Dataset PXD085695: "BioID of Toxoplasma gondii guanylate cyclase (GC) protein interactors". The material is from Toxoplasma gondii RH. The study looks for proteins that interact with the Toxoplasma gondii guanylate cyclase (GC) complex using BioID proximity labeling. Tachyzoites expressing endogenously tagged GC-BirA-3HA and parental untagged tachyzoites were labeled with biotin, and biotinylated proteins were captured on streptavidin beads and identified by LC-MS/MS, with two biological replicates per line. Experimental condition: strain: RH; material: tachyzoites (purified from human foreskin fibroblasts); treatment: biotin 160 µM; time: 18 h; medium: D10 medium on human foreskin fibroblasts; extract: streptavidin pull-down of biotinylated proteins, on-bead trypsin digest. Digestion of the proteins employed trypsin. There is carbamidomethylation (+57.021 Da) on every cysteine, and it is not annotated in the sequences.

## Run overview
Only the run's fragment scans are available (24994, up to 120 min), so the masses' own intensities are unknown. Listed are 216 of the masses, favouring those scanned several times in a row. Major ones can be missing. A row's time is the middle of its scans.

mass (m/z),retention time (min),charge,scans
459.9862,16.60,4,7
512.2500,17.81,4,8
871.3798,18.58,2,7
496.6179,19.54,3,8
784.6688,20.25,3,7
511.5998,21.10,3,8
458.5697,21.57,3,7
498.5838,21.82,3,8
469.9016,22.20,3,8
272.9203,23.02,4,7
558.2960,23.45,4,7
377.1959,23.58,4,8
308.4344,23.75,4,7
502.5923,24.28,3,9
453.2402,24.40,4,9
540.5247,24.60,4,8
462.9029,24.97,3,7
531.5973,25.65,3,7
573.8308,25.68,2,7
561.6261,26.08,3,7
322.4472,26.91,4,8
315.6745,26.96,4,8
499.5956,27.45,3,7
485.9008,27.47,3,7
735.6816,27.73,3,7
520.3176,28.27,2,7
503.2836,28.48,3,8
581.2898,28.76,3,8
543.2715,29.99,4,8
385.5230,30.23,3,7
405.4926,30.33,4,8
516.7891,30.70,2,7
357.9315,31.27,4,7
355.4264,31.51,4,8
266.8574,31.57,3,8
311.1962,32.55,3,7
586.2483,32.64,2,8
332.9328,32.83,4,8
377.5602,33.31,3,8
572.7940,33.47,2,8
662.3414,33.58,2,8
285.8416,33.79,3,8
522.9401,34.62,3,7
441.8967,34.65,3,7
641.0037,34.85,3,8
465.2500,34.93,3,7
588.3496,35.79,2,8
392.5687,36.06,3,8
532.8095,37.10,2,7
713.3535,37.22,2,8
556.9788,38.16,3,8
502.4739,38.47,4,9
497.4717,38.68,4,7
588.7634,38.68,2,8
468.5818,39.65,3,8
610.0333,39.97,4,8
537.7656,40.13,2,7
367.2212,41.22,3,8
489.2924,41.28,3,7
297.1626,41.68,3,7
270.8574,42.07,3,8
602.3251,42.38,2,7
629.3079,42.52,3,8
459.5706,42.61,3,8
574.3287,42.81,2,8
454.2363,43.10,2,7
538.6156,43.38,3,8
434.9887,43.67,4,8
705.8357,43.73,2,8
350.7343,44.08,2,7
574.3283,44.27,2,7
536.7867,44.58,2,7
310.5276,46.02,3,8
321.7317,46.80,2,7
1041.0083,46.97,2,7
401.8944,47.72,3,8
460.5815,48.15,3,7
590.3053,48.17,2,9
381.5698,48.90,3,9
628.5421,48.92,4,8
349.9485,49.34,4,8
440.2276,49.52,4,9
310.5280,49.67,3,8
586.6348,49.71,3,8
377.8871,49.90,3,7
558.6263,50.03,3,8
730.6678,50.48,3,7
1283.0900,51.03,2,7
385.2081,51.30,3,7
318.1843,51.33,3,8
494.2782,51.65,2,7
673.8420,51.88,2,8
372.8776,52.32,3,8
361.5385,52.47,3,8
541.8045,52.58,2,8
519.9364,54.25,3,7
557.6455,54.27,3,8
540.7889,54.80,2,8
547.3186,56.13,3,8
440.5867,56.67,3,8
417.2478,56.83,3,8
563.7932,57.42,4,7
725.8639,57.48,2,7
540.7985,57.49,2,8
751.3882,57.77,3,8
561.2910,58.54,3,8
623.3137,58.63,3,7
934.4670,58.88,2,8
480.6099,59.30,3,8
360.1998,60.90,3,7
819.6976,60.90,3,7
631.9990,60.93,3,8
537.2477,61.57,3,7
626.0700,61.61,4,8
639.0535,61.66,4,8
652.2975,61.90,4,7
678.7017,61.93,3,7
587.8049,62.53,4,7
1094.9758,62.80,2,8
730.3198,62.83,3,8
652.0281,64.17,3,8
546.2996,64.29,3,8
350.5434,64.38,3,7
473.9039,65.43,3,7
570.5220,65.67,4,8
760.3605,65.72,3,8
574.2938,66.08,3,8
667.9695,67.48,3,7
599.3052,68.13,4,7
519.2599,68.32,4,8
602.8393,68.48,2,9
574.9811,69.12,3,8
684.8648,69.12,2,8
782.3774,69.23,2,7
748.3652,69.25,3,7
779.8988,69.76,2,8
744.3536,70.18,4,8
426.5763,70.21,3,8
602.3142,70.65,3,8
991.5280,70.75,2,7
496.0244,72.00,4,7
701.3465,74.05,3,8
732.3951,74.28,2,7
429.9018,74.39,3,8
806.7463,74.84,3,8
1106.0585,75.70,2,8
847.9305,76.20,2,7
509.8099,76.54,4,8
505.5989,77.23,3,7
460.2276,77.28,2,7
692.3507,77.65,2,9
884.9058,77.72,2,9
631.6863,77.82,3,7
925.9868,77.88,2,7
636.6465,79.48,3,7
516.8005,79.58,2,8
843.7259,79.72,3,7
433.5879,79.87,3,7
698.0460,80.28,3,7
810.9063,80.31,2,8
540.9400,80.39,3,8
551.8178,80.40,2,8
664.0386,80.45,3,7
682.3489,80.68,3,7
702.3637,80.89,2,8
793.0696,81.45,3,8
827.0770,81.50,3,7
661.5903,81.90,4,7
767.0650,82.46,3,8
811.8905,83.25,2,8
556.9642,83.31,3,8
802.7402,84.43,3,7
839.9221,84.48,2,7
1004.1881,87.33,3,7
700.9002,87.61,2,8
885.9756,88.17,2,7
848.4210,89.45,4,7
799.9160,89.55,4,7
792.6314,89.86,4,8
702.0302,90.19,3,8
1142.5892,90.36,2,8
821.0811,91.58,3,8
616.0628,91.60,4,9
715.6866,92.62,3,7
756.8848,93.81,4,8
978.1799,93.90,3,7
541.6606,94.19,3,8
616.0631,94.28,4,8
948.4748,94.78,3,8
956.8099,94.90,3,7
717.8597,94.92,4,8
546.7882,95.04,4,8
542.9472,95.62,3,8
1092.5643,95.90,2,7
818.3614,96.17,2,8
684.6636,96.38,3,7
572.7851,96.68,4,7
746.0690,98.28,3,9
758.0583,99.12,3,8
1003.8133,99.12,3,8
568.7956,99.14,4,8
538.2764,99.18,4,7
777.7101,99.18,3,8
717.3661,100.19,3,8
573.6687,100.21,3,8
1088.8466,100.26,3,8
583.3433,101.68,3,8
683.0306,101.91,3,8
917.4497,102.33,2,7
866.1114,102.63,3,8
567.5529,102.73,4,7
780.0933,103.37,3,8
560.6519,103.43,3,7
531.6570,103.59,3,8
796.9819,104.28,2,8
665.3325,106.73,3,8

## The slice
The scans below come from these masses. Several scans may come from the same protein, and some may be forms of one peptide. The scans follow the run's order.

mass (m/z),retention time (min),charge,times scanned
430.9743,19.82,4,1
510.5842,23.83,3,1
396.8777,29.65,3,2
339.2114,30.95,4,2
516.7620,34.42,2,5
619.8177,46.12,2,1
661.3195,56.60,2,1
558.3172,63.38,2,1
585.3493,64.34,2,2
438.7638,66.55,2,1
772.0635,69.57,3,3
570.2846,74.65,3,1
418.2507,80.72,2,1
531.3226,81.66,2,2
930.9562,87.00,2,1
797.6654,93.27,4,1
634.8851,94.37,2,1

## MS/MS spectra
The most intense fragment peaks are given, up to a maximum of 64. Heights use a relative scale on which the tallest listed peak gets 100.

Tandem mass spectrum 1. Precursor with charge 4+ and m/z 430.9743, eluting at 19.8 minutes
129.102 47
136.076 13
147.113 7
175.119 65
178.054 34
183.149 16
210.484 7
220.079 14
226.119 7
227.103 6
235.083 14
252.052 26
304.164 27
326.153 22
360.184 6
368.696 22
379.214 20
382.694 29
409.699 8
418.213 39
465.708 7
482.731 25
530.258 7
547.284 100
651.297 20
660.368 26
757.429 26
Matched peaks: 547.284 is y4 | 175.119 is y1 | 418.213 is b7^2 | 382.694 is b6^2 | 304.164 is y2 | 757.429 is y6 | 660.368 is y5 | 482.731 is b8^2 | 326.153 is b5^2 | 379.214 is y6^2 | 651.297 is b5 | 235.083 is b2-NH3 | 409.699 is b7-NH3^2 | 530.258 is y4-NH3 | 227.103 is internal-EP
Likeliest peptide: NHRENIAEPLDKER - 99%
Source protein: Exportin, putative (BN1205_002330, B9QCZ2)

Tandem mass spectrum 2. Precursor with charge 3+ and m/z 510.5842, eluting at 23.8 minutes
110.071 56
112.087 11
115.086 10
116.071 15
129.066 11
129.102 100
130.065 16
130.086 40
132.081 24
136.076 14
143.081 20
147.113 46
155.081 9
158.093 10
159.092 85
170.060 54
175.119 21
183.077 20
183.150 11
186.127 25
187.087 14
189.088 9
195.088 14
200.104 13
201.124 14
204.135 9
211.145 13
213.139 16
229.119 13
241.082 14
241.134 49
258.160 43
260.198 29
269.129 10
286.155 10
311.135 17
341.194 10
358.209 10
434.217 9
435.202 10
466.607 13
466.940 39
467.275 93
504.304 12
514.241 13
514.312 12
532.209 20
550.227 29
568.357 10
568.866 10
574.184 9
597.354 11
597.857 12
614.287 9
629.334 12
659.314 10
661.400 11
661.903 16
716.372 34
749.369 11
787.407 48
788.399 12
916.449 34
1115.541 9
Matched peaks: 129.102 is y1-H2O | 159.092 is imm. W | 787.407 is y8 | 147.113 is y1 | 258.160 is a2 | 130.086 is y1-NH3 | 916.449 is y9 | 716.372 is y7 | 514.241 is y10-NH3^2 | 629.334 is y6 | 514.312 is y5 | 112.087 is imm. R-NH3 | 286.155 is b2 | 358.209 is y4 | 204.135 is y2 | 1115.541 is y11 | 614.287 is b5
Likeliest peptide: WVEAQEASDRPGGK - 99%
Source protein: Uncharacterized protein (TGRH88_081980, A0A7J6K4I6)

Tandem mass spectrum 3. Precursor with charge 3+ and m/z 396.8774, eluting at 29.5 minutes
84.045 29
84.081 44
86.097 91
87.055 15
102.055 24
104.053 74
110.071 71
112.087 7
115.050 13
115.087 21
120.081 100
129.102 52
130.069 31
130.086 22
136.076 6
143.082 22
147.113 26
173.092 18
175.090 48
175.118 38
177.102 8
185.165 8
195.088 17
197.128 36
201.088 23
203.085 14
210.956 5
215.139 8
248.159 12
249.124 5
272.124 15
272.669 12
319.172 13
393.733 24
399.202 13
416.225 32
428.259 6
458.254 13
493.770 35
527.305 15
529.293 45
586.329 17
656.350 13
Matched peaks: 86.097 is imm. L/I | 104.053 is imm. M | 175.090 is a2 | 529.293 is y10^2 | 175.118 is y1 | 493.770 is y9^2 | 84.045 is imm. E-H2O | 102.055 is imm. E | 393.733 is y7^2 | 272.124 is internal-AAE | 527.305 is y5-NH3 | 203.085 is b2 | 656.350 is y6-NH3 | 458.254 is y8^2 | 272.669 is y5^2 | 112.087 is imm. R-NH3
Likeliest peptide: MAAELEAAARR - 99%
Source protein: Ribosomal protein RPL4 (TGVEG_309120, A0A125YJY9)

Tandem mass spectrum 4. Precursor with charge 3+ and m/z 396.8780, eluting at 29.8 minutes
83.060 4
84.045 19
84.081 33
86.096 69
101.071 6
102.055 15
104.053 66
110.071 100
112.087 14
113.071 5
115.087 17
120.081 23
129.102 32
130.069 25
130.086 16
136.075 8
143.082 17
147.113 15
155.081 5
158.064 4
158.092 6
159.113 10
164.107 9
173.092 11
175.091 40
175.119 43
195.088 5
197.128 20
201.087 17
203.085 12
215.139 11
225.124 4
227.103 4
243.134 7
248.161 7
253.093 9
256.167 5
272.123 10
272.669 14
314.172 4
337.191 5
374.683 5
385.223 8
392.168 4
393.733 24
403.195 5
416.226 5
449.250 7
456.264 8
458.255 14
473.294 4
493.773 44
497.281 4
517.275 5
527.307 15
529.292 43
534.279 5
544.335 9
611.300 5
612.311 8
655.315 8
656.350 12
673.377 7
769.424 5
The same precursor as scan 3 and at about the same time. Shared peaks include scan 3's b2, y1, y5^2, y7^2, y8^2, y9^2 and y10^2.
Matched peaks: 86.096 is imm. L/I | 104.053 is imm. M | 493.773 is y9^2 | 175.119 is y1 | 529.292 is y10^2 | 175.091 is a2 | 393.733 is y7^2 | 84.045 is imm. E-H2O | 201.087 is internal-AE | 115.087 is internal-AA-CO | 143.082 is internal-AA | 102.055 is imm. E | 527.307 is y5-NH3 | 112.087 is imm. R-NH3 | 272.669 is y5^2 | 458.255 is y8^2 | 656.350 is y6-NH3 | 203.085 is b2 | 173.092 is internal-AE-CO | 215.139 is internal-EL-CO | 272.123 is internal-AAE | 544.335 is y5 | 385.223 is y7-NH3^2 | 456.264 is y4-NH3 | 449.250 is y8-H2O^2 | 673.377 is y6 | 243.134 is internal-EL | 158.092 is y1-NH3 | 337.191 is y6^2 | 314.172 is internal-AEL | 225.124 is internal-EL-H2O | 473.294 is y4
Likeliest peptide: MAAELEAAARR - 99%
Source protein: Ribosomal protein RPL4 (TGVEG_309120, A0A125YJY9)

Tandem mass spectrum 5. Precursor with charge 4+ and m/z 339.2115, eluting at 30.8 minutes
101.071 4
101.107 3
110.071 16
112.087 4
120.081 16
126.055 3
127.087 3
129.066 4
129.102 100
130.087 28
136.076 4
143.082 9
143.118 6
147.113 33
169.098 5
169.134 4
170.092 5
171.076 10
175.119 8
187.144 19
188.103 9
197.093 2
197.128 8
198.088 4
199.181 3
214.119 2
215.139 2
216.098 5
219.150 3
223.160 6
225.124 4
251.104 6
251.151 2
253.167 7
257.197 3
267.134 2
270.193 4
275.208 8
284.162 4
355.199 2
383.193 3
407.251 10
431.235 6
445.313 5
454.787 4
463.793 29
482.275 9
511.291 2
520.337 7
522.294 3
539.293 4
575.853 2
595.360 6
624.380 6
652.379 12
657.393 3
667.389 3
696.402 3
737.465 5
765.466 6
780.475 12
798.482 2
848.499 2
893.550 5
Matched peaks: 129.102 is y1-H2O | 147.113 is y1 | 463.793 is y8^2 | 130.087 is y1-NH3 | 407.251 is y7^2 | 482.275 is internal-IRPD | 275.208 is y2 | 520.337 is y9^2 | 595.360 is b11-H2O^2 | 223.160 is y4^2 | 445.313 is y4 | 454.787 is y8-H2O^2 | 112.087 is imm. R-NH3 | 657.393 is y6 | 383.193 is internal-PDGL | 101.107 is imm. K | 257.197 is y2-H2O | 197.093 is b2-NH3 | 214.119 is b2 | 511.291 is internal-PDGLK
Likeliest peptide: VNTLIRPDGLKK - 99%
Source protein: Ribosomal protein RPL23A (BN1205_035880, A0A125YU31)

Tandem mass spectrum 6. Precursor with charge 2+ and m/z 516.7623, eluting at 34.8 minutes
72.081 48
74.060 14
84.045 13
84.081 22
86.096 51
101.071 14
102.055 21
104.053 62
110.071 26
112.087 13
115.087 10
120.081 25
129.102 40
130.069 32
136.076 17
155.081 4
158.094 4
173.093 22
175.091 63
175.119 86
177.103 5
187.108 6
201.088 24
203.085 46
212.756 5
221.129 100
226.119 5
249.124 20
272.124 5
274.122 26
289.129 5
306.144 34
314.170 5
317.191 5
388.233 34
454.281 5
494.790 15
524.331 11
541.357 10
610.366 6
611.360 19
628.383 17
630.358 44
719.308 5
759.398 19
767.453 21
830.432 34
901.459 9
Compared with scan 4, the neutral mass is about 156.10 Da lighter. The peaks in common include that scan's b2 and y1. Moved by the same mass: scan 4's y4 to 317.191 (y3 here), y5 to 388.233 (y4 here).
Matched peaks: 175.119 is y1 | 175.091 is a2 | 104.053 is imm. M | 86.096 is imm. L/I | 203.085 is b2 | 630.358 is y6 | 830.432 is y8 | 388.233 is y4 | 274.122 is b3 | 201.088 is internal-AE | 173.093 is internal-AE-CO | 102.055 is imm. E | 759.398 is y7 | 84.045 is imm. E-H2O | 112.087 is imm. R-NH3 | 901.459 is y9 | 314.170 is internal-AEL | 272.124 is internal-AAE | 317.191 is y3 | 158.094 is y1-NH3
Likeliest peptide: MAAELEAAAR - 99%
Source protein: Ribosomal protein RPL4 (TGVEG_309120, A0A125YJY9)

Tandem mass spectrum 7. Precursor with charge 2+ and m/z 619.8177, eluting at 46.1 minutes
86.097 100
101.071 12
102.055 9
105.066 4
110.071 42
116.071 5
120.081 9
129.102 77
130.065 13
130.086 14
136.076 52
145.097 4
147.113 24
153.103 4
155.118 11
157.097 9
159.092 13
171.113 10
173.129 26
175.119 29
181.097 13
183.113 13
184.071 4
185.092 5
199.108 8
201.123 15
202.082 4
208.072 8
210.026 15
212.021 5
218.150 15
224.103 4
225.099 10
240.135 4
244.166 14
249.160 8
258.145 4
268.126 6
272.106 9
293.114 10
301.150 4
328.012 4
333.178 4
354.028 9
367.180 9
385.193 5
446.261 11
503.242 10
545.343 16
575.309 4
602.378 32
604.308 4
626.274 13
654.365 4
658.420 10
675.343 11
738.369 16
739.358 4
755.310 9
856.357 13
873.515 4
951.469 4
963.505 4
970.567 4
Matched peaks: 86.097 is imm. L/I | 129.102 is y1-H2O | 136.076 is imm. Y | 173.129 is a2 | 147.113 is y1 | 738.369 is y6 | 218.150 is y2 | 201.123 is b2 | 130.086 is y1-NH3 | 183.113 is b2-H2O | 446.261 is y4 | 102.055 is imm. E | 333.178 is y3 | 202.082 is internal-SGG | 575.309 is y5 | 184.071 is internal-SGG-H2O | 951.469 is y9 | 301.150 is internal-SGGV
Likeliest peptide: LSSGGVYELDAK - 99%
Source protein: Uncharacterized protein (TGRH88_081980, A0A7J6K4I6)

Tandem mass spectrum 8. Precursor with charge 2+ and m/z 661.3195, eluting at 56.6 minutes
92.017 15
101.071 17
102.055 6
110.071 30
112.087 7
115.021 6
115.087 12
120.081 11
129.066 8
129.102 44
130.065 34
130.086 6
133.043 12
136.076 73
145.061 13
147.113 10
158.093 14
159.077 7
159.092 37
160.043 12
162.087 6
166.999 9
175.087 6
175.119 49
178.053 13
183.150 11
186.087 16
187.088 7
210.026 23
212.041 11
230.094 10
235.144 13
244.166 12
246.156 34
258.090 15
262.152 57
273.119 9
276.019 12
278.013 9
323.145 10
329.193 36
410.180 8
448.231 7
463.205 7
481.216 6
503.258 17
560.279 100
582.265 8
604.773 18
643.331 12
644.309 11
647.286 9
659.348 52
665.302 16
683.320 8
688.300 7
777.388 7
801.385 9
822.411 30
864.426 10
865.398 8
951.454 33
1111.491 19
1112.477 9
Matched peaks: 175.119 is y1 | 159.092 is imm. W | 951.454 is y8 | 1111.491 is y9 | 604.773 is y10^2 | 158.093 is y1-NH3 | 133.043 is imm. C(cam) | 183.150 is a2 | 864.426 is y7 | 448.231 is y3 | 777.388 is y6 | 112.087 is imm. R-NH3 | 102.055 is imm. E
Likeliest peptide: LPCSSSELSWR - 90%
Source protein: Exportin, putative (BN1205_002330, B9QCZ2)

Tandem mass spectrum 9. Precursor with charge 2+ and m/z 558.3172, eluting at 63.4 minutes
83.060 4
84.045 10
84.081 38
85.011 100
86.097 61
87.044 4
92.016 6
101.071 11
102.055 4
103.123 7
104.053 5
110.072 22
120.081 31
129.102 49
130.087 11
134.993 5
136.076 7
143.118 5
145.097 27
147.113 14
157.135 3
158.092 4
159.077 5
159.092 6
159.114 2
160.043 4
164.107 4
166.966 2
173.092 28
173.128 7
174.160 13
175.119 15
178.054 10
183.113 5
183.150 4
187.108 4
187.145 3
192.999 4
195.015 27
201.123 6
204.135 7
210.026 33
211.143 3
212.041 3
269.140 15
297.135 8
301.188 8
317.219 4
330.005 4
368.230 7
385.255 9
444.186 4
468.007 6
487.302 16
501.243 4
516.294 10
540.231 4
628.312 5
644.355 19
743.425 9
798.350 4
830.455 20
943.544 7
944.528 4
Matched peaks: 86.097 is imm. L/I | 173.092 is b2 | 145.097 is a2 | 830.455 is y7 | 644.355 is y5 | 175.119 is y1 | 101.071 is imm. Q | 516.294 is y4 | 84.045 is imm. Q-NH3 | 743.425 is y6 | 385.255 is y3 | 943.544 is y8 | 368.230 is y3-NH3 | 104.053 is imm. M | 158.092 is y1-NH3
Likeliest peptide: TALSVQMPLR - 99%
Source protein: Bifunctional protein FolC subfamily protein (BN1205_018620, B9Q6A0)

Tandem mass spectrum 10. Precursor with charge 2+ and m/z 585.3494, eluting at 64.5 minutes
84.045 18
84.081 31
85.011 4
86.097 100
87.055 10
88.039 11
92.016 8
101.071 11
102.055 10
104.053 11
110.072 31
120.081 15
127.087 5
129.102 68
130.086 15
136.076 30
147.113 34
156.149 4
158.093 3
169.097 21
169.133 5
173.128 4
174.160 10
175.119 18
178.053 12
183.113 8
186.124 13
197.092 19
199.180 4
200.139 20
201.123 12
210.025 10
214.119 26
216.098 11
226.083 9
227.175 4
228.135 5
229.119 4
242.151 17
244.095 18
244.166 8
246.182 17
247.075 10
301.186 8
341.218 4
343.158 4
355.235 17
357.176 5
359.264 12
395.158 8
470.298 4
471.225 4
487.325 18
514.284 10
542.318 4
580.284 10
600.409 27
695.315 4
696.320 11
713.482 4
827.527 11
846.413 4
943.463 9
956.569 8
Matched peaks: 86.097 is imm. L/I | 129.102 is y1-H2O | 147.113 is y1 | 84.081 is imm. K-NH3 | 600.409 is y5 | 214.119 is b2 | 197.092 is b2-NH3 | 487.325 is y4 | 84.045 is imm. E-H2O | 355.235 is internal-LIQ | 246.182 is y2 | 130.086 is y1-NH3 | 186.124 is a2 | 359.264 is y3 | 827.527 is y7 | 101.071 is imm. Q | 102.055 is imm. E | 87.055 is imm. N | 956.569 is y8 | 357.176 is internal-ENL | 470.298 is y4-NH3 | 341.218 is internal-NLI | 713.482 is y6 | 343.158 is b3
Likeliest peptide: VNENLIQIVK - 99%
Source protein: Exportin, putative (BN1205_002330, B9QCZ2)

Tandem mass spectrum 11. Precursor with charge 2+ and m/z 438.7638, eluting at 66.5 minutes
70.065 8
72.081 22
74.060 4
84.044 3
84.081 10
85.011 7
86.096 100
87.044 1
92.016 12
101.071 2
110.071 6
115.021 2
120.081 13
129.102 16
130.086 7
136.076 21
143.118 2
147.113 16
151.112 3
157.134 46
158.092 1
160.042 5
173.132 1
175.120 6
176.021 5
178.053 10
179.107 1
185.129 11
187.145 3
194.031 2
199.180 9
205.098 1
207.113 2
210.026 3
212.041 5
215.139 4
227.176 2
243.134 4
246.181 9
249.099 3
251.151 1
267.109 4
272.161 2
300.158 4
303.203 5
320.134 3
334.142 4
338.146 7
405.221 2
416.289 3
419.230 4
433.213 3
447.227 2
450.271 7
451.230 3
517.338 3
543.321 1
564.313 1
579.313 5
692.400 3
Matched peaks: 86.096 is imm. L/I | 157.134 is a2 | 72.081 is imm. V | 129.102 is y1-H2O | 147.113 is y1 | 120.081 is imm. F | 185.129 is b2 | 84.081 is imm. K-NH3 | 199.180 is internal-LL-CO | 246.181 is y2 | 450.271 is y4 | 130.086 is y1-NH3 | 579.313 is y5 | 243.134 is internal-LE | 215.139 is internal-LE-CO | 334.142 is internal-EGF | 300.158 is internal-LEG | 84.044 is imm. E-H2O | 692.400 is y6 | 227.176 is internal-LL | 447.227 is internal-LEGF | 205.098 is internal-GF
Likeliest peptide: ALLEGFVK - 99%
Source protein: Cof family hydrolase subfamily protein (BN1205_103640, A0A125YMN2)

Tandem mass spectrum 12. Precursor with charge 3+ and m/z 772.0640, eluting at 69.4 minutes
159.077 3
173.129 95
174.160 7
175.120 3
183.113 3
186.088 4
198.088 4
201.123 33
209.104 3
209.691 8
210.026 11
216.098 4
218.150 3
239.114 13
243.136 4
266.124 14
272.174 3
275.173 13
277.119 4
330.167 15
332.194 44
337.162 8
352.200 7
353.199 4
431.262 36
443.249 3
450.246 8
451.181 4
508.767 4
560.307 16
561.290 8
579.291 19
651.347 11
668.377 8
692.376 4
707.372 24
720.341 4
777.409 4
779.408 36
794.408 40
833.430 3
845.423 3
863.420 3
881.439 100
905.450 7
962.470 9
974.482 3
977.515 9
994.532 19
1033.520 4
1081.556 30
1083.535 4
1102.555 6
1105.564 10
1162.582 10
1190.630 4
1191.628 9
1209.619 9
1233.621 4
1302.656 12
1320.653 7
Matched peaks: 881.439 is y9 | 173.129 is a2 | 332.194 is y4 | 794.408 is y8 | 779.408 is b7 | 431.262 is y5 | 201.123 is b2 | 1081.556 is y11 | 707.372 is y7 | 994.532 is y10 | 560.307 is y6 | 330.167 is b3 | 266.124 is internal-HQ | 275.173 is y3 | 1302.656 is b14-H2O | 651.347 is b6 | 1105.564 is b11 | 1162.582 is b12 | 977.515 is b9 | 1209.619 is y13 | 337.162 is internal-AHQ | 450.246 is internal-LAHQ | 1320.653 is b14 | 186.088 is internal-GAG | 1233.621 is b13 | 277.119 is internal-FE | 508.767 is b10-H2O^2 | 451.181 is internal-SSFE | 198.088 is internal-GAS-H2O | 243.136 is internal-IE | 216.098 is internal-GAS | 863.420 is y9-H2O | 218.150 is y2 | 443.249 is b4 | 159.077 is internal-TG | 209.104 is internal-AH | 183.113 is b2-H2O
Likeliest peptide: SIELAHQPTGAGASLSSFEVGGAK - 99%
Source protein: Aromatic and large neutral amino acid transporter 5-3 (ApiAT5-3, A0A7J6K338)

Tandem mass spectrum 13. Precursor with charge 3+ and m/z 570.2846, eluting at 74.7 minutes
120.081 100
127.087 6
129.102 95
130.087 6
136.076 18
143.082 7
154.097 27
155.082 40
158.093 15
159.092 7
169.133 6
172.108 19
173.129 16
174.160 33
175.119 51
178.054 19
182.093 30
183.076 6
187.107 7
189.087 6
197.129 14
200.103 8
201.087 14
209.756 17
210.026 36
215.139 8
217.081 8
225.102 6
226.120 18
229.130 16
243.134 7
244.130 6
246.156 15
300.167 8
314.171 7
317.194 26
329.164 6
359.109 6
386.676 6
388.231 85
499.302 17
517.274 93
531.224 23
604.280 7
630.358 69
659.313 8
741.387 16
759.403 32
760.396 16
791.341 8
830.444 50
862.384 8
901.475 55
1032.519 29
Relative to scan 6, the neutral mass is about 676.32 Da heavier. The peaks in common include scan 6's y1, y3, y4, y6, y7, y8 and y9.
Matched peaks: 120.081 is imm. F | 517.274 is y5 | 388.231 is y4 | 630.358 is y6 | 901.475 is y9 | 175.119 is y1 | 830.444 is y8 | 759.403 is y7 | 182.093 is b2-H2O | 1032.519 is y10 | 317.194 is y3 | 531.224 is b5-H2O | 172.108 is a2 | 229.130 is y2-NH3 | 741.387 is y7-H2O | 158.093 is y1-NH3 | 246.156 is y2 | 201.087 is internal-AE | 215.139 is internal-EL-CO | 791.341 is b7-NH3 | 300.167 is y3-NH3 | 200.103 is b2 | 659.313 is b6-H2O | 862.384 is b8-NH3 | 243.134 is internal-EL | 143.082 is internal-AA | 314.171 is internal-AEL | 244.130 is internal-DK | 329.164 is b3-H2O | 183.076 is b2-NH3
Likeliest peptide: QAFSDKMAAELEAAAR - 99%
Source protein: Ribosomal protein RPL4 (TGVEG_309120, A0A125YJY9)

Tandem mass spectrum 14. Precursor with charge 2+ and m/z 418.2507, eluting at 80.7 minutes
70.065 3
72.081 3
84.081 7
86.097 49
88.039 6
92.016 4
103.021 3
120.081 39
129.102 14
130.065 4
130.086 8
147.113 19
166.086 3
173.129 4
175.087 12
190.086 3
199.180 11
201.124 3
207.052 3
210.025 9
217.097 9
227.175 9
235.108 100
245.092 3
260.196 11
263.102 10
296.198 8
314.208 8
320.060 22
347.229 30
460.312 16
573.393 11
Matched peaks: 235.108 is a2 | 86.097 is imm. L/I | 120.081 is imm. F | 347.229 is y3 | 147.113 is y1 | 460.312 is y4 | 129.102 is y1-H2O | 573.393 is y5 | 199.180 is internal-LI-CO | 260.196 is y2 | 263.102 is b2 | 227.175 is internal-LI | 130.086 is y1-NH3 | 296.198 is internal-LIS-H2O | 314.208 is internal-LIS | 84.081 is imm. K-NH3 | 88.039 is a1 | 173.129 is internal-IS-CO | 245.092 is b2-H2O | 201.124 is internal-IS
Likeliest peptide: DFLISLK - 98%
Source protein: Exportin, putative (BN1205_002330, B9QCZ2)

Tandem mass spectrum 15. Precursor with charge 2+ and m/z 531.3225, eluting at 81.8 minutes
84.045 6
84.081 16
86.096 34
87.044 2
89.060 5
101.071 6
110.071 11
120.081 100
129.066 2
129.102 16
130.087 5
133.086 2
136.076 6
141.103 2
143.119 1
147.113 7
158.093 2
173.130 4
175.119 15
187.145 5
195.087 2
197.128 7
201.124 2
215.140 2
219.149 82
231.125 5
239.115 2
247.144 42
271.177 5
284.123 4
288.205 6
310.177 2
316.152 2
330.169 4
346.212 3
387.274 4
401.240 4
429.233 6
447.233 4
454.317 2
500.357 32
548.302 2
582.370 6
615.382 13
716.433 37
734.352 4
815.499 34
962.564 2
Matched peaks: 120.081 is imm. F | 219.149 is a2 | 247.144 is b2 | 716.433 is y6 | 815.499 is y7 | 86.096 is imm. L/I | 500.357 is y4 | 175.119 is y1 | 615.382 is y5 | 288.205 is y2 | 429.233 is internal-VTDL | 271.177 is y2-NH3 | 387.274 is y3 | 330.169 is internal-TDL | 173.130 is internal-VT-CO | 346.212 is b3 | 201.124 is internal-VT | 962.564 is y8 | 158.093 is y1-NH3 | 316.152 is internal-VTD
Likeliest peptide: VFVTDLVIR - 99%
Source protein: Exportin, putative (BN1205_002330, B9QCZ2)

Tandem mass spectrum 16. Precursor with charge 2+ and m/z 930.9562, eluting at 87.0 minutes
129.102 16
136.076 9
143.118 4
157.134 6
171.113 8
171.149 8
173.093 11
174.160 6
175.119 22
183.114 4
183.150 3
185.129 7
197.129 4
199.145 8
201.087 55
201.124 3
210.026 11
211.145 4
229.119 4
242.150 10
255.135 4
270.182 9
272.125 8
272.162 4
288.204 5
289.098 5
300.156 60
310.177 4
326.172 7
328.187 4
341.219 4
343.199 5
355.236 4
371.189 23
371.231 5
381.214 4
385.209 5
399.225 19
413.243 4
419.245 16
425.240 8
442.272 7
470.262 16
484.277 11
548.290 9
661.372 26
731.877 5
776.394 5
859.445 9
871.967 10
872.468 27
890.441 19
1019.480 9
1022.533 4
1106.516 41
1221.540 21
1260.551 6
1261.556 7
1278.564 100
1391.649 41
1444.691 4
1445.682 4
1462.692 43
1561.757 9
Matched peaks: 1278.564 is y11 | 300.156 is b3 | 201.087 is b2 | 1462.692 is y13 | 1106.516 is y9 | 1391.649 is y12 | 661.372 is y5 | 175.119 is y1 | 1221.540 is y10 | 890.441 is y7 | 399.225 is b4 | 470.262 is b5 | 419.245 is y3 | 173.093 is a2 | 242.150 is internal-ALG | 1561.757 is y14 | 270.182 is internal-VVA | 1019.480 is y8 | 548.290 is y4 | 171.113 is internal-VA | 199.145 is internal-VV | 171.149 is internal-VV-CO | 1261.556 is y11-H2O 13C | 185.129 is internal-AL | 1260.551 is y11-H2O | 157.134 is internal-AL-CO | 776.394 is y6 | 288.204 is y2 | 371.231 is a4 | 381.214 is b4-H2O | 143.118 is internal-VA-CO | 310.177 is internal-EVV-H2O | 229.119 is internal-EV | 328.187 is internal-EVV | 341.219 is internal-VALG | 272.162 is a3 | 201.124 is internal-EV-CO
Likeliest peptide: AEVVALGDSENDLEMLR - 99%
Source protein: Cof family hydrolase subfamily protein (BN1205_103640, A0A125YMN2)

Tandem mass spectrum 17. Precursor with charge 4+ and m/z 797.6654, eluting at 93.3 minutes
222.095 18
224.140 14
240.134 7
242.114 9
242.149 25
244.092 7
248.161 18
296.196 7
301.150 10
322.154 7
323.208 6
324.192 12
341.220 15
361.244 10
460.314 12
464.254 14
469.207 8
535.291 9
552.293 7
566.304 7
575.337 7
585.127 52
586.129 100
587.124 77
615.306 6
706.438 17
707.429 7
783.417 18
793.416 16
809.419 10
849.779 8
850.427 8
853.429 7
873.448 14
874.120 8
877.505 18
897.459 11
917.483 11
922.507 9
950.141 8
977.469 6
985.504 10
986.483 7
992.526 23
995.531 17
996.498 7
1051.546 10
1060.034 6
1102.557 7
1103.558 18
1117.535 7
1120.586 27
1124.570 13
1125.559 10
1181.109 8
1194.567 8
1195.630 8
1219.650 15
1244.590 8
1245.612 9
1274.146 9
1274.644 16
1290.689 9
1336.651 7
Matched peaks: 1120.586 is y10 | 242.149 is b2 | 992.526 is y9 | 1103.558 is y10-NH3 | 248.161 is y2 | 877.505 is y8 | 995.531 is y19^2 | 1274.644 is y24^2 13C | 793.416 is parent-NH3^4 | 341.220 is b3 | 1219.650 is y11 | 224.140 is b2-H2O | 873.448 is y25^3 | 1124.570 is y21^2 | 460.314 is y4 | 324.192 is b3-NH3 | 917.483 is y17^2 | 809.419 is b9-H2O | 301.150 is internal-TQA | 361.244 is y3 | 1051.546 is b11-H2O | 922.507 is b10-H2O | 1290.689 is y12 | 1274.146 is y24^2 | 849.779 is y24^3 | 1181.109 is y22^2 | 575.337 is y5 | 853.429 is y16^2 | 552.293 is y10-NH3^2 | 1102.557 is y10-H2O | 244.092 is internal-QD | 323.208 is b3-H2O | 1060.034 is y20^2
Likeliest peptide: QLVGTAAGEIEEGVKADTQAVQDSSKDVLTK - 99%
Source protein: Cyst matrix protein (BN1205_017540, B9Q5Z1)

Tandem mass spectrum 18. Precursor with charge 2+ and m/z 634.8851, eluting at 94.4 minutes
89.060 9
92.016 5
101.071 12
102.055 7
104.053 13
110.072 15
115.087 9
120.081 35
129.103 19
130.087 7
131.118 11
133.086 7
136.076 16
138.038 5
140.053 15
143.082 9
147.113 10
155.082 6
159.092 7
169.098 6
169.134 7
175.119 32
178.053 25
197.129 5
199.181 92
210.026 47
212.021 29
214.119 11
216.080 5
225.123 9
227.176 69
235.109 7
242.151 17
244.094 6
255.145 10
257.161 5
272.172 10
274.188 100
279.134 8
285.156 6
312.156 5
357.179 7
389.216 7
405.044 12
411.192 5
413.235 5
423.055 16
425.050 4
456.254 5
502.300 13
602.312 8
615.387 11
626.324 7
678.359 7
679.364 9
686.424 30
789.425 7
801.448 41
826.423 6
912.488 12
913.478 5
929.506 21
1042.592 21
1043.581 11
Matched peaks: 274.188 is y2 | 199.181 is a2 | 227.176 is b2 | 801.448 is y7 | 175.119 is y1 | 686.424 is y6 | 929.506 is y8 | 1042.592 is y9 | 242.151 is internal-LQ | 502.300 is y4 | 912.488 is y8-NH3 | 101.071 is imm. Q | 615.387 is y5 | 389.216 is y3 | 357.179 is internal-LQD | 244.094 is internal-QD | 257.161 is y2-NH3 | 456.254 is y8-H2O^2
Likeliest peptide: LLLQDAILDVR - 99%
Source protein: Uncharacterized protein (TGRH88_081980, A0A7J6K4I6)

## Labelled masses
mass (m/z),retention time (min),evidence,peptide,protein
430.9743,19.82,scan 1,NHRENIAEPLDKER,"Exportin, putative (B9QCZ2)"
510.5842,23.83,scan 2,WVEAQEASDRPGGK,Uncharacterized protein (A0A7J6K4I6)
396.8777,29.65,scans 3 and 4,MAAELEAAARR,Ribosomal protein RPL4 (A0A125YJY9)
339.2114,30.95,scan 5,VNTLIRPDGLKK,Ribosomal protein RPL23A (A0A125YU31)
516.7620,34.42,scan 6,MAAELEAAAR,Ribosomal protein RPL4 (A0A125YJY9)
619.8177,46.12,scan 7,LSSGGVYELDAK,Uncharacterized protein (A0A7J6K4I6)
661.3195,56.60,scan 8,LPCSSSELSWR,"Exportin, putative (B9QCZ2)"
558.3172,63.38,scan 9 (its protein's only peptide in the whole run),TALSVQMPLR,Bifunctional protein FolC subfamily protein (B9Q6A0) (rests on one peptide)
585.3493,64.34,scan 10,VNENLIQIVK,"Exportin, putative (B9QCZ2)"
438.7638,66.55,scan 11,ALLEGFVK,Cof family hydrolase subfamily protein (A0A125YMN2)
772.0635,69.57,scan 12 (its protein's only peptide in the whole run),SIELAHQPTGAGASLSSFEVGGAK,ApiAT5-3 (rests on one peptide)
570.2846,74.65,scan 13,QAFSDKMAAELEAAAR,Ribosomal protein RPL4 (A0A125YJY9)
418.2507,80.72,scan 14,DFLISLK,"Exportin, putative (B9QCZ2)"
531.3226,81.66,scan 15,VFVTDLVIR,"Exportin, putative (B9QCZ2)"
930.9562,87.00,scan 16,AEVVALGDSENDLEMLR,Cof family hydrolase subfamily protein (A0A125YMN2)
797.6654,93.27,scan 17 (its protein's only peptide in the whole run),QLVGTAAGEIEEGVKADTQAVQDSSKDVLTK,Cyst matrix protein (B9Q5Z1) (rests on one peptide)
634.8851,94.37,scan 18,LLLQDAILDVR,Uncharacterized protein (A0A7J6K4I6)

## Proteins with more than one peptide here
- Scans 1, 8, 10, 14 and 15: 5 peptides of Exportin, putative (BN1205_002330, B9QCZ2). These scans cover residues 101-109, 127-136, 343-356, 436-446 and 1068-1074 of its 1125 residues.
- Scans 2, 7 and 18: 3 peptides of Uncharacterized protein (TGRH88_081980, A0A7J6K4I6). These scans cover residues 533-544, 2265-2278 and 3628-3638 of its 4668 residues.
- Scans 3, 4, 6 and 13: 3 peptides of Ribosomal protein RPL4 (TGVEG_309120, A0A125YJY9). These scans cover residues 416-432 of its 448 residues.
- Scans 11 and 16: 2 peptides of Cof family hydrolase subfamily protein (BN1205_103640, A0A125YMN2). These scans cover residues 258-265 and 304-320 of its 374 residues.